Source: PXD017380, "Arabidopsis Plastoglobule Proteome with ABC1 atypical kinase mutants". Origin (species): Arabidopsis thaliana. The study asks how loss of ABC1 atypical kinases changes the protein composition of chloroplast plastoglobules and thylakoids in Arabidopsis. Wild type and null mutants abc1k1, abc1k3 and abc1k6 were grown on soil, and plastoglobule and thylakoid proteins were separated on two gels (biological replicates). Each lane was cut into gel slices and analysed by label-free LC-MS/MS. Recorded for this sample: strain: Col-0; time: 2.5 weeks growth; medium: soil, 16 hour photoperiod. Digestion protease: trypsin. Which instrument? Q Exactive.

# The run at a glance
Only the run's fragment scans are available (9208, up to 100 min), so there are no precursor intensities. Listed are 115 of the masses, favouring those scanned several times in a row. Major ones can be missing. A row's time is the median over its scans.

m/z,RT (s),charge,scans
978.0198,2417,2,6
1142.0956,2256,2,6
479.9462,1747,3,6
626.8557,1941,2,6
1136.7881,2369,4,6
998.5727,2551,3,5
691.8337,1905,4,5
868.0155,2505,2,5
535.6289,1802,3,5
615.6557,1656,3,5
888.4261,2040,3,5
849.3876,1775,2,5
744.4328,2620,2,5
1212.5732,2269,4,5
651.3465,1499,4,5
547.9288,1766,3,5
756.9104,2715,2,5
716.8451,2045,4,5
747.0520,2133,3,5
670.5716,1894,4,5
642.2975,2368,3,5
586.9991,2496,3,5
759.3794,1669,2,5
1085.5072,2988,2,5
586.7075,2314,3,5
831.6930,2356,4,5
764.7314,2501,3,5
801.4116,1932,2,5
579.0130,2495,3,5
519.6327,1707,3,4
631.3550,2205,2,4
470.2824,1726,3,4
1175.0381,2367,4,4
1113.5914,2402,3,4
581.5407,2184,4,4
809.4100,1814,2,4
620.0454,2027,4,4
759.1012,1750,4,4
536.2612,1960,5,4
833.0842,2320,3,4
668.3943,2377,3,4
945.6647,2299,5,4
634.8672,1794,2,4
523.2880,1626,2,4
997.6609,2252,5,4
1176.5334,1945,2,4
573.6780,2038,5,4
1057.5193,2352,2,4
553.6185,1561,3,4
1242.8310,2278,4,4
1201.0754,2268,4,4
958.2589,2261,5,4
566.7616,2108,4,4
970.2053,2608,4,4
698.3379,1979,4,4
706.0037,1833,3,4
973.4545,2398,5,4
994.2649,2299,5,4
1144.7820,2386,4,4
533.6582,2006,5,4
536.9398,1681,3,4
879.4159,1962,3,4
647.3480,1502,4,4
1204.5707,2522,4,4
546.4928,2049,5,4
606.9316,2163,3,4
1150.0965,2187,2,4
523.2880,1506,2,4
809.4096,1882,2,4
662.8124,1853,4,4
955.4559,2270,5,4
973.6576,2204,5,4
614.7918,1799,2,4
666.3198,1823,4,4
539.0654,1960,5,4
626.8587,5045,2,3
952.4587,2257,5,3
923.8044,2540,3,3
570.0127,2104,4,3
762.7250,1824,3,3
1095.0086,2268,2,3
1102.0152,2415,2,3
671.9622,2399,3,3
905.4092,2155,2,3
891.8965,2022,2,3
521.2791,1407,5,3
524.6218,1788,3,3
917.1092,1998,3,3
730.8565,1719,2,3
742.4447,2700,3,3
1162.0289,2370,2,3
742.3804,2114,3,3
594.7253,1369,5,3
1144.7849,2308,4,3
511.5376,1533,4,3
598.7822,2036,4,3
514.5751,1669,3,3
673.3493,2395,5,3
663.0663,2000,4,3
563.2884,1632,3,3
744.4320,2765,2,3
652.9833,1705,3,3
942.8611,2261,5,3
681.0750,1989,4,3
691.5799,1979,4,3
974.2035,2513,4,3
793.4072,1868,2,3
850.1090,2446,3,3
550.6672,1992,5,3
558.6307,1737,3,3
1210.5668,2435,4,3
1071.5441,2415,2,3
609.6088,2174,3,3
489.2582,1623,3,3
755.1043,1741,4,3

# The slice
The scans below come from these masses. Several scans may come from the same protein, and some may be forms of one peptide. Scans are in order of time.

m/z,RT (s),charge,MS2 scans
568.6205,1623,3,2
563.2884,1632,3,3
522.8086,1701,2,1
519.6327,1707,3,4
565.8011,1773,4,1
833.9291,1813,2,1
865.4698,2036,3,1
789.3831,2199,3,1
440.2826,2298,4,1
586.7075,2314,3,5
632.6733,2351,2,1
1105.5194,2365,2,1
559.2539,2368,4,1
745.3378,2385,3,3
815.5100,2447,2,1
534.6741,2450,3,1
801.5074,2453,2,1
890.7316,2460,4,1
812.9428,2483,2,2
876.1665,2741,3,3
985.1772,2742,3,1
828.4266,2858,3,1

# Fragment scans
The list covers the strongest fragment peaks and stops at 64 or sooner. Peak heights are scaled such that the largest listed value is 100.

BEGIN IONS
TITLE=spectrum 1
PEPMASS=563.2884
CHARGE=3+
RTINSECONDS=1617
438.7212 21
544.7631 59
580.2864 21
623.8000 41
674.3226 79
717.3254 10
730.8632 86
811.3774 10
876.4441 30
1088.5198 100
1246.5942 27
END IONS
Fragment assignments:
m/z 1088.5198: y10
m/z 730.8632: y14(2+)
m/z 674.3226: y13(2+)
m/z 544.7631: y10(2+)
m/z 623.8000: y12(2+)
m/z 876.4441: y8
m/z 1246.5942: y12
m/z 438.7212: y8(2+)
m/z 580.2864: y11(2+)
Match: NILTSAPDGNREAAMK
Confidence in the match: fairly high, 90%

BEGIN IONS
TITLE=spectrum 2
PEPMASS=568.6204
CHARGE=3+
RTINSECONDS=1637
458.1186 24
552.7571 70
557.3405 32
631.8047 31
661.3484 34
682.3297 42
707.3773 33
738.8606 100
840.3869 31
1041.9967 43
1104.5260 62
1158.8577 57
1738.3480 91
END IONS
Relative to scan 1, this peptide measures about 16.00 Da heavier. Moved by the same mass, divided by the ion's charge: that scan's y10 to 1104.5260, y10(2+) to 552.7571, y12(2+) to 631.8047, y13(2+) to 682.3297, y14(2+) to 738.8606.
Fragment assignments:
m/z 738.8606: y14(2+)
m/z 552.7571: y10(2+)
m/z 1104.5260: y10
m/z 682.3297: y13(2+)
m/z 661.3484: b13-18(2+)
m/z 631.8047: y12(2+)
Match: NILTSAPDGNREAAM(ox)K
Confidence in the match: fairly high, 90%

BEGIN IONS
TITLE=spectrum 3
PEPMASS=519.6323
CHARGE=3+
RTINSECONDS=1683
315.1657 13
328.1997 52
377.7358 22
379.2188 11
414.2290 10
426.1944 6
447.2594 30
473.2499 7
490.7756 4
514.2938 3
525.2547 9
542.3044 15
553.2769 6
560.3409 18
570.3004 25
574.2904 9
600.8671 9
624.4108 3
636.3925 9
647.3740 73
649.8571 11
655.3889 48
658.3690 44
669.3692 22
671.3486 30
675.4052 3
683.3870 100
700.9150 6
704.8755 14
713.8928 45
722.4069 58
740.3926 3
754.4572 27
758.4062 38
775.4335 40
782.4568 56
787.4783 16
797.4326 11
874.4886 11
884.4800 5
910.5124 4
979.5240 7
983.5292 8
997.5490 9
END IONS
Fragment assignments:
m/z 683.3870: b6
m/z 647.3740: y6
m/z 722.4069: y13(2+)
m/z 782.4568: b7
m/z 655.3889: a6
m/z 713.8928: y13-17(2+)
m/z 658.3690: y12(2+)
m/z 775.4335: y7
m/z 758.4062: y7-17
m/z 447.2594: y4
m/z 754.4572: a7
m/z 570.3004: b5
m/z 560.3409: y5
m/z 542.3044: a5
m/z 315.1657: int. VQS
m/z 379.2188: y7-18(2+)
m/z 874.4886: y8
m/z 649.8571: y12-17(2+)
m/z 997.5490: b9
m/z 600.8671: y11(2+)
m/z 979.5240: b9-18
m/z 553.2769: b5-17
m/z 910.5124: b8
m/z 514.2938: y10-17(2+)
Match: LQDRGIVQSINVSK
Confidence in the match: high, 99%

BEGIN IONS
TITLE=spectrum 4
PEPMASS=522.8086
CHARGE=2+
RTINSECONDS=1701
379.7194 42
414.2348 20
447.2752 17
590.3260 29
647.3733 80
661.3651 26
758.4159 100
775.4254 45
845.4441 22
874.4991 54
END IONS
Compared with scan 3, the neutral mass is about 512.27 Da lighter. Recurring here: scan 3's y6, y7 and y8.
Fragment assignments:
m/z 758.4159: y7-17
m/z 647.3733: y6
m/z 874.4991: y8
m/z 775.4254: y7
m/z 414.2348: int. SINV
Match: GIVQSINVSK
Confidence in the match: fairly high, 90%

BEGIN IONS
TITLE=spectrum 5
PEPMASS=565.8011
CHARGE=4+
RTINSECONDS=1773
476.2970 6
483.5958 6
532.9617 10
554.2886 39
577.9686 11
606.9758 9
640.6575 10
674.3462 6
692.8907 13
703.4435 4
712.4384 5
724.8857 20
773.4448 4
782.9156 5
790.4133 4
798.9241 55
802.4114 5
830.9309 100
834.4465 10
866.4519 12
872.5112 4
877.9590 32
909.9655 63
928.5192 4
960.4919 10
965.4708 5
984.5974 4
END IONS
Relative to scan 2, this peptide measures about 556.34 Da heavier. Moved by the same mass, divided by the ion's charge: that scan's y10(2+) to 830.9309 (y15(2+) here), y12(2+) to 909.9655 (y17(2+) here), y13(2+) to 960.4919 (y18(2+) here).
Fragment assignments:
m/z 830.9309: y15(2+)
m/z 909.9655: y17(2+)
m/z 554.2886: y15(3+)
m/z 724.8857: y13(2+)
m/z 692.8907: y13-64(2+)
m/z 866.4519: y16(2+)
m/z 577.9686: y16(3+)
m/z 640.6575: y18(3+)
m/z 834.4465: y16-64(2+)
m/z 960.4919: y18(2+)
m/z 606.9758: y17(3+)
m/z 483.5958: y13(3+)
m/z 965.4708: b10-18
m/z 703.4435: y6
Match: NILTSAPDGNREAAM(ox)KVLTSR
Confidence in the match: fairly high, 90%

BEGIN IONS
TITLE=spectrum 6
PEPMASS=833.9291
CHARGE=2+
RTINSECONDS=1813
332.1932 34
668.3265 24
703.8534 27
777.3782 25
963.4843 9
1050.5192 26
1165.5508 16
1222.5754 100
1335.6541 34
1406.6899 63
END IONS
Fragment assignments:
m/z 1222.5754: y12
m/z 1406.6899: y14
m/z 1335.6541: y13
m/z 332.1932: b3
m/z 703.8534: y14(2+)
m/z 1050.5192: y10
m/z 777.3782: y15(2+)
m/z 668.3265: y13(2+)
m/z 1165.5508: y11
m/z 963.4843: y9
Match: IFALGDSSSLRDSNGK
Confidence in the match: fairly high, 90%

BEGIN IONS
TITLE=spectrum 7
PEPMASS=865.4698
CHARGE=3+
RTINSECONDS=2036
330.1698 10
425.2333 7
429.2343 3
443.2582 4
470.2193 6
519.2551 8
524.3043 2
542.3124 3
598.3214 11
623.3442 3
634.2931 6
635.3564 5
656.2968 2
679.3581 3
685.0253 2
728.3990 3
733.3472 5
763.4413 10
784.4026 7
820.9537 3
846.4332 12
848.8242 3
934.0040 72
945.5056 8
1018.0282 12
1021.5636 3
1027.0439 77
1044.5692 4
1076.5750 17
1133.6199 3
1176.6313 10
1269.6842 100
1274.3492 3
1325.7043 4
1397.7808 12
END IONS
Fragment assignments:
m/z 1269.6842: y11
m/z 1027.0439: y17(2+)
m/z 934.0040: y16(2+)
m/z 1076.5750: y18(2+)
m/z 1397.7808: y12
m/z 846.4332: y7
m/z 1018.0282: y17-18(2+)
m/z 598.3214: int. PEDKK
m/z 330.1698: b3
m/z 763.4413: y13(2+)
m/z 1176.6313: y20(2+)
m/z 519.2551: y4
m/z 945.5056: y8
m/z 733.3472: y6
m/z 1325.7043: b11
m/z 1044.5692: y9
m/z 820.9537: y14(2+)
m/z 542.3124: b5
m/z 728.3990: b6
m/z 429.2343: int. ESLV
m/z 524.3043: b5-18
Match: LESLVWPEDKKPQVVLVDQSER
Confidence in the match: high, 99%

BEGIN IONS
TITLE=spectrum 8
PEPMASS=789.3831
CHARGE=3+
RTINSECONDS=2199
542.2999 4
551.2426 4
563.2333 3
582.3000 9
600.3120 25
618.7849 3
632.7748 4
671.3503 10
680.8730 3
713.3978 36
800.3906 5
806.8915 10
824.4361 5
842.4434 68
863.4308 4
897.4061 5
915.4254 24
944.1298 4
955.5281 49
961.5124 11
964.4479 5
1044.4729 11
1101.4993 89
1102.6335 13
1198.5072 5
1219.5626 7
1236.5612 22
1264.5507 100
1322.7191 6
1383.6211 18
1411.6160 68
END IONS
Fragment assignments:
m/z 1264.5507: b11
m/z 1101.4993: b10
m/z 842.4434: y7
m/z 1411.6160: b12
m/z 955.5281: y8
m/z 713.3978: y6
m/z 600.3120: y5
m/z 915.4254: b8
m/z 1236.5612: a11
m/z 1383.6211: a12
m/z 1044.4729: b9
m/z 671.3503: b6
m/z 582.3000: y5-18
m/z 824.4361: y7-18
m/z 800.3906: b7
m/z 897.4061: b8-18
m/z 542.2999: b5
m/z 551.2426: b10(2+)
m/z 632.7748: b11(2+)
Match: RASNLEEDEGYFLELQPAER
Confidence in the match: high, 99%

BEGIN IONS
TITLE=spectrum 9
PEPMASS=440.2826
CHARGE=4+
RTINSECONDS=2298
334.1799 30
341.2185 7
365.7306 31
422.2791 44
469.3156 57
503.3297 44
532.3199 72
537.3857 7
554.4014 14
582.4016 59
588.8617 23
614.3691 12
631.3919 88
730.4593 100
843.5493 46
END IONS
Fragment assignments:
m/z 730.4593: y6
m/z 631.3919: y5
m/z 532.3199: y9(2+)
m/z 582.4016: b5
m/z 469.3156: b4
m/z 843.5493: y7
m/z 422.2791: y7(2+)
m/z 503.3297: y4
m/z 365.7306: y6(2+)
m/z 334.1799: int. LGY
m/z 588.8617: y10(2+)
m/z 554.4014: a5
m/z 614.3691: y5-17
m/z 341.2185: int. VQL
Match: KVQLLLGYLVQSIKR
Confidence in the match: high, 99%

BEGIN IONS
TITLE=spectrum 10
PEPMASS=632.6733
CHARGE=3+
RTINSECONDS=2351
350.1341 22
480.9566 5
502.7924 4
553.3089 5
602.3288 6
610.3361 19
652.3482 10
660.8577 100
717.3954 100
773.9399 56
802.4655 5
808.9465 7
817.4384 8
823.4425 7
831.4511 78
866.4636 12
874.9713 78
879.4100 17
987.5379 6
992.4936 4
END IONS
Fragment assignments:
m/z 660.8577: y11(2+)
m/z 717.3954: y12(2+)
m/z 831.4511: y14(2+)
m/z 874.9713: y15(2+)
m/z 773.9399: y13(2+)
m/z 350.1341: b3
m/z 610.3361: y10(2+)
m/z 866.4636: y15-17(2+)
m/z 652.3482: y11-17(2+)
m/z 817.4384: y6-17
m/z 987.5379: y8-17
m/z 553.3089: y9(2+)
m/z 502.7924: y8(2+)
Match: FSDLLTNTGIQFLRDR
Confidence in the match: high, 99%

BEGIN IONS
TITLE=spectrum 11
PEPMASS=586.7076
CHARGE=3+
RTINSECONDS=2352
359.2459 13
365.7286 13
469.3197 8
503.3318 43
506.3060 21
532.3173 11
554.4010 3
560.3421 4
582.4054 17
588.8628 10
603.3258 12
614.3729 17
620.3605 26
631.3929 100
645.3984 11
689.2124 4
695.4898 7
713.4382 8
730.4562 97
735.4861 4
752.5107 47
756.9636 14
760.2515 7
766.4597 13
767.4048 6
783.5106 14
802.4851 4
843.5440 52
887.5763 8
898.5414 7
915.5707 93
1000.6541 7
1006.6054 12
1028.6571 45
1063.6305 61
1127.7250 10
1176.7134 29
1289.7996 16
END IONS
Same neutral mass as scan 9, in a different charge state. The peaks in common include scan 9's b5, y4, y5, y6, y6(2+), y7, y9(2+) and y10(2+).
Fragment assignments:
m/z 631.3929: y5
m/z 730.4562: y6
m/z 915.5707: b8
m/z 1063.6305: y9
m/z 843.5440: y7
m/z 752.5107: b7
m/z 1028.6571: b9
m/z 503.3318: y4
m/z 1176.7134: y10
m/z 614.3729: y5-17
m/z 582.4054: b5
m/z 1289.7996: y11
m/z 756.9636: y13-18(2+)
m/z 365.7286: y6(2+)
m/z 1006.6054: y8
m/z 645.3984: y11(2+)
m/z 532.3173: y9(2+)
m/z 588.8628: y10(2+)
m/z 1127.7250: b10
m/z 713.4382: y6-17
m/z 887.5763: a8
m/z 469.3197: b4
m/z 1000.6541: a9
m/z 695.4898: b6
m/z 898.5414: b8-17
m/z 735.4861: b7-17
m/z 554.4010: a5
Match: KVQLLLGYLVQSIKR
Confidence in the match: high, 99%

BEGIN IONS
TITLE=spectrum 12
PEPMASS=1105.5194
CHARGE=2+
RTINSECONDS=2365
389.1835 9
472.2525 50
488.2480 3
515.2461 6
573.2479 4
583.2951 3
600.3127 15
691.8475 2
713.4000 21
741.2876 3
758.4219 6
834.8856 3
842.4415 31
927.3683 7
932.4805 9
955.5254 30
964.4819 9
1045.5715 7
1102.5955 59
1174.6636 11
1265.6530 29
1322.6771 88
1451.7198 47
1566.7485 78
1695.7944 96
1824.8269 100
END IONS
Relative to scan 8, this peptide measures about 156.10 Da lighter. Recurring here: scan 8's y5, y6, y7 and y8. Moved by the same mass: that scan's b6 to 515.2461 (b5 here).
Fragment assignments:
m/z 1824.8269: y15
m/z 1695.7944: y14
m/z 1322.6771: y11
m/z 1566.7485: y13
m/z 1102.5955: y9
m/z 472.2525: y4
m/z 1451.7198: y12
m/z 842.4415: y7
m/z 955.5254: y8
m/z 1265.6530: y10
m/z 713.4000: y6
m/z 600.3127: y5
m/z 927.3683: b9-18
m/z 515.2461: b5
Match: ASNLEEDEGYFLELQPAER
Confidence in the match: high, 99%

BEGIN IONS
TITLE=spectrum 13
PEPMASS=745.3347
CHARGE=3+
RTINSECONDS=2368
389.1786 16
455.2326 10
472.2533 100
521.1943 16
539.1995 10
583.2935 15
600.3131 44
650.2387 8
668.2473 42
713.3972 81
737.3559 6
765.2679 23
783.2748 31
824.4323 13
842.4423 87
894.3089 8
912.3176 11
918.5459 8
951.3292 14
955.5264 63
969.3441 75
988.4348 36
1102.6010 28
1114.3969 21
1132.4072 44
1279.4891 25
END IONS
Compared with scan 12, this peptide measures about 23.96 Da heavier. Recurring here: that scan's y4, y5, y6, y7, y8 and y9.
Fragment assignments:
m/z 472.2533: y4
m/z 842.4423: y7
m/z 713.3972: y6
m/z 969.3441: b9
m/z 955.5264: y8
m/z 600.3131: y5
m/z 1132.4072: b10
m/z 668.2473: b6
m/z 783.2748: b7
m/z 1102.6010: y9
m/z 765.2679: b7-18
m/z 1114.3969: b10-18
m/z 521.1943: b5-18
m/z 951.3292: b9-18
m/z 824.4323: y7-18
m/z 912.3176: b8
m/z 455.2326: y4-17
m/z 894.3089: b8-18
m/z 650.2387: b6-18
Match: ASNLEEDEGYFLELQPAER plus an aluminium ion in place of three protons (+23.958 Da), site not determined
Confidence in the match: fairly high, 90%

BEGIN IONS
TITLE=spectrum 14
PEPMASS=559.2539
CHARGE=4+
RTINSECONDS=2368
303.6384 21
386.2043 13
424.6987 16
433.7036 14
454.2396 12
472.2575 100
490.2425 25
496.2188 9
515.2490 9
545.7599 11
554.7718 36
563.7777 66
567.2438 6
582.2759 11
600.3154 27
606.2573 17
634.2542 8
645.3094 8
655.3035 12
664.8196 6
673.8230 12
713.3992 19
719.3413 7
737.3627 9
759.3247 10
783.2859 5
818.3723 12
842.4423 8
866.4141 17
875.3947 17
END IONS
Same neutral mass as scan 13, at another charge and at about the same time. A modification may sit on another residue here, which would move the fragments between the two sites. Recurring here: scan 13's y4, y5 and y6.
Fragment assignments:
m/z 472.2575: y4
m/z 563.7777: y9(2+)
m/z 554.7718: y9-18(2+)
m/z 600.3154: y5
m/z 490.2425: y8(2+)
m/z 713.3992: y6
m/z 866.4141: y7
m/z 424.6987: y7-18(2+)
m/z 433.7036: y7(2+)
m/z 386.2043: b4
m/z 673.8230: y11(2+)
m/z 454.2396: y4-18
m/z 759.3247: b7
m/z 515.2490: b5
m/z 645.3094: y10(2+)
m/z 664.8196: y11-18(2+)
Match: ASNLEEDEGYFLELQPAER with an aluminium ion in place of three protons (+23.958 Da); the site is not settled
Confidence in the match: fairly high, 90%

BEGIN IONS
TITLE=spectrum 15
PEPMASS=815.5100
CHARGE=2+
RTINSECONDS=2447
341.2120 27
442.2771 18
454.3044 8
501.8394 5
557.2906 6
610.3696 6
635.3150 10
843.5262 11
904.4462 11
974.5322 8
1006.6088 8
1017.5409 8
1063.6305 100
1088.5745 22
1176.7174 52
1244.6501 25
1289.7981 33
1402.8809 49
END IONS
Relative to scan 11, the neutral mass is about 128.10 Da lighter. Recurring here: that scan's y8, y9, y10 and y11. Shifted by that mass: that scan's b5 to 454.3044 (b4 here).
Fragment assignments:
m/z 1063.6305: y9
m/z 1176.7174: y10
m/z 1402.8809: y12
m/z 1289.7981: y11
m/z 1006.6088: y8
m/z 454.3044: b4
Match: VQLLLGYLVQSIKR
Confidence in the match: fairly high, 90%
Apparently also in the isolation window: RSVYEPLQTGLIAIDSM(ox)IPIGR/3 at m/z 815.78, with y4 442.2771, b5 635.3150, y9 1017.5409, y10 1088.5745

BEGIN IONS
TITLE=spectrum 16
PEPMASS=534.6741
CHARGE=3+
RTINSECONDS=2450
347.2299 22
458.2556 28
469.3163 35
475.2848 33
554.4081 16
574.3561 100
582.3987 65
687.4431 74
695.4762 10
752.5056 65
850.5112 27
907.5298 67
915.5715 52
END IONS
Against scan 11, the neutral mass is about 156.10 Da lighter. Recurring here: that scan's b4, b5, b6, b7 and b8. Shifted by that mass: scan 11's y4 to 347.2299 (y3 here), y5 to 475.2848 (y4 here), y6 to 574.3561 (y5 here), y7 to 687.4431 (y6 here), y8 to 850.5112 (y7 here).
Fragment assignments:
m/z 574.3561: y5
m/z 687.4431: y6
m/z 907.5298: y8
m/z 582.3987: b5
m/z 752.5056: b7
m/z 915.5715: b8
m/z 469.3163: b4
m/z 475.2848: y4
m/z 458.2556: y4-17
m/z 850.5112: y7
m/z 347.2299: y3
m/z 554.4081: a5
m/z 695.4762: b6
Match: KVQLLLGYLVQSIK
Confidence in the match: high, 99%

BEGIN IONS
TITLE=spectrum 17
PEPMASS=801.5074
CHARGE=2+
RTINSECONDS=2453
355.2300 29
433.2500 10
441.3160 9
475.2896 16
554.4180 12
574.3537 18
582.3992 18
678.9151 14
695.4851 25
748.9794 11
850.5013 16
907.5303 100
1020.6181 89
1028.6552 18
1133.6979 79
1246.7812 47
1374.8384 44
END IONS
The same neutral mass as scan 16, in a different charge state and at about the same time. Recurring here: that scan's b5, b6, y4, y5, y7 and y8.
Fragment assignments:
m/z 907.5303: y8
m/z 1020.6181: y9
m/z 1133.6979: y10
m/z 1246.7812: y11
m/z 1374.8384: y12
m/z 695.4851: b6
m/z 574.3537: y5
m/z 1028.6552: b9
m/z 582.3992: b5
m/z 475.2896: y4
m/z 850.5013: y7
m/z 678.9151: y12-18(2+)
m/z 433.2500: int. GYLV
Match: KVQLLLGYLVQSIK
Confidence in the match: high, 99%

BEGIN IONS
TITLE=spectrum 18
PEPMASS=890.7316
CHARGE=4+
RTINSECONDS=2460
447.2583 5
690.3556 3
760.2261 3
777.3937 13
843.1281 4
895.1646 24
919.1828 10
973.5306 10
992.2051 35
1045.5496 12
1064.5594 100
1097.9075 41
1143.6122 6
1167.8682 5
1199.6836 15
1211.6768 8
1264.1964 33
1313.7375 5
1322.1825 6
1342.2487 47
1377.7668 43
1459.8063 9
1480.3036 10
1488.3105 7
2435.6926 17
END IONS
Fragment assignments:
m/z 1064.5594: y30(3+)
m/z 1342.2487: y25(2+)
m/z 1377.7668: y26(2+)
m/z 992.2051: y28(3+)
m/z 1264.1964: y23(2+)
m/z 895.1646: y25(3+)
m/z 1199.6836: y22(2+)
m/z 1045.5496: y29(3+)
m/z 1313.7375: y24(2+)
m/z 447.2583: y4
m/z 843.1281: y23(3+)
Match: VAVVGC(cam)GYAGVELAATISERLQDRGIVQSINVSK
Confidence in the match: fairly high, 90%

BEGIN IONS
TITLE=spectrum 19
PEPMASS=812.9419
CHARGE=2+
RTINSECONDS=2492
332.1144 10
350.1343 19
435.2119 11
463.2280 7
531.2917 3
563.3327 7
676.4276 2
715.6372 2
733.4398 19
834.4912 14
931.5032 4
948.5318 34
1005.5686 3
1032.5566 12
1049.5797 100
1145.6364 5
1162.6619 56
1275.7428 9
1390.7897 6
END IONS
Fragment assignments:
m/z 1049.5797: y9
m/z 1162.6619: y10
m/z 948.5318: y8
m/z 733.4398: y6
m/z 350.1343: b3
m/z 834.4912: y7
m/z 1032.5566: y9-17
m/z 1275.7428: y11
m/z 563.3327: y4
m/z 463.2280: b4
m/z 1390.7897: y12
m/z 1145.6364: y10-17
m/z 931.5032: y8-17
m/z 676.4276: y5
Match: FSDLLTNTGIQFLR
Confidence in the match: high, 99%

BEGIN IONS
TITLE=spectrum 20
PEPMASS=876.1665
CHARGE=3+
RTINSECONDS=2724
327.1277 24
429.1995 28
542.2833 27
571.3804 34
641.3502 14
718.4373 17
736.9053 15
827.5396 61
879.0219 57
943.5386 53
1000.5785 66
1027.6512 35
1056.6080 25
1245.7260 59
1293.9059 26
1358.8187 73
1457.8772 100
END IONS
Fragment assignments:
m/z 1457.8772: y13
m/z 1358.8187: y12
m/z 827.5396: y8
m/z 1245.7260: y11
m/z 879.0219: y16(2+)
m/z 943.5386: y17(2+)
m/z 1027.6512: y10
m/z 571.3804: y5
m/z 429.1995: int. IEAD
m/z 1056.6080: y19(2+)
Match: GLESQIIEADIVLW(diox)TVGAKPLLTK
Confidence in the match: low, 40%

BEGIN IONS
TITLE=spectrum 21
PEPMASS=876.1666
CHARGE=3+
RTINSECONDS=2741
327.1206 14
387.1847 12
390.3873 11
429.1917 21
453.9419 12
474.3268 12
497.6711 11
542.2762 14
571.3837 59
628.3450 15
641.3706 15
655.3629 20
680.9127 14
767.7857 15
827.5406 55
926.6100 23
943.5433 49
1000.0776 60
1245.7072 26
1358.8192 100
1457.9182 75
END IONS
Fragment assignments:
m/z 1358.8192: y12
m/z 1000.0776: y18(2+)
m/z 571.3837: y5
m/z 827.5406: y8
m/z 943.5433: y17(2+)
m/z 1245.7072: y11
m/z 926.6100: y9
m/z 474.3268: y4
m/z 387.1847: b4
Match: GLESQIIEADIVLW(diox)TVGAKPLLTK
Confidence in the match: low, 40%

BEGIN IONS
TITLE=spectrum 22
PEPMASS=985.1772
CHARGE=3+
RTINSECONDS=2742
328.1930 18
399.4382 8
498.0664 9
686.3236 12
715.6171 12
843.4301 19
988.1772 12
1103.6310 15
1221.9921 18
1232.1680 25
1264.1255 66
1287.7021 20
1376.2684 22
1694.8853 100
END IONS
Fragment assignments:
m/z 1694.8853: y14
m/z 1264.1255: y22(2+)
m/z 1287.7021: y11
m/z 328.1930: b3
Match: LDVVPGAM(ox)ELAFPFYTLEDAIRVNEK
Confidence in the match: low, 60%

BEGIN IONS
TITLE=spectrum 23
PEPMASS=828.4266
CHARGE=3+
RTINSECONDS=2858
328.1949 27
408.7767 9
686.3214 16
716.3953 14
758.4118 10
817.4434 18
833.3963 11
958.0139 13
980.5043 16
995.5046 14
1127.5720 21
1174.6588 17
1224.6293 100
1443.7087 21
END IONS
Fragment assignments:
m/z 1224.6293: y10
m/z 1127.5720: y9
m/z 817.4434: y7
m/z 980.5043: y8
m/z 716.3953: y6
Match: LDVVPGAM(ox)ELAFPFYTLEDAIR
Confidence in the match: low, 60%

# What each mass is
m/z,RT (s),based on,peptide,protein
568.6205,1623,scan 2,NILTSAPDGNREAAM(ox)K,NDC1
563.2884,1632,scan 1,NILTSAPDGNREAAMK,NDC1
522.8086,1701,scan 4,GIVQSINVSK,NDC1
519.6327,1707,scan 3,LQDRGIVQSINVSK,NDC1
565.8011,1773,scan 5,NILTSAPDGNREAAM(ox)KVLTSR,NDC1
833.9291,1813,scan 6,IFALGDSSSLRDSNGK,NDC1
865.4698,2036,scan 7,LESLVWPEDKKPQVVLVDQSER,NDC1
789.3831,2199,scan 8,RASNLEEDEGYFLELQPAER,NDC1
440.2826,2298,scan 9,KVQLLLGYLVQSIKR,NDC1
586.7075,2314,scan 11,KVQLLLGYLVQSIKR,NDC1
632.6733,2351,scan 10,FSDLLTNTGIQFLRDR,NDC1
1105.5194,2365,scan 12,ASNLEEDEGYFLELQPAER,NDC1
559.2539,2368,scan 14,"ASNLEEDEGYFLELQPAER and an aluminium ion in place of three protons (+23.958 Da), position not fixed by the fragments",NDC1
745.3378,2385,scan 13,"ASNLEEDEGYFLELQPAER and an aluminium ion in place of three protons (+23.958 Da), position not fixed by the fragments",NDC1
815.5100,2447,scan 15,VQLLLGYLVQSIKR,NDC1
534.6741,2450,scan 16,KVQLLLGYLVQSIK,NDC1
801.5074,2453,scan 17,KVQLLLGYLVQSIK,NDC1
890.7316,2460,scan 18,VAVVGC(cam)GYAGVELAATISERLQDRGIVQSINVSK,NDC1
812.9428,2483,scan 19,FSDLLTNTGIQFLR,NDC1
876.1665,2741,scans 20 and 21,GLESQIIEADIVLW(diox)TVGAKPLLTK (only a guess),"NDC1, if the peptide is right"
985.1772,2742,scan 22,LDVVPGAM(ox)ELAFPFYTLEDAIRVNEK (uncertain),"NDC1, if the peptide is right"
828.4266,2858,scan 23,LDVVPGAM(ox)ELAFPFYTLEDAIR (uncertain),"NDC1, if the peptide is right"

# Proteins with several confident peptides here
- Scans 1, 2, 3, 4, 5, 6, 7, 8, 9, 10, 11, 12, 13, 14, 15, 16, 17, 18 and 19: 14 peptides of Alternative NAD(P)H-ubiquinone oxidoreductase C1, chloroplastic/mitochondrial (NDC1, Q8GXR9). These scans cover residues 99-120, 144-159, 248-336 and 391-406 of its 519 residues. Scans 20, 21, 22 and 23 may belong here too.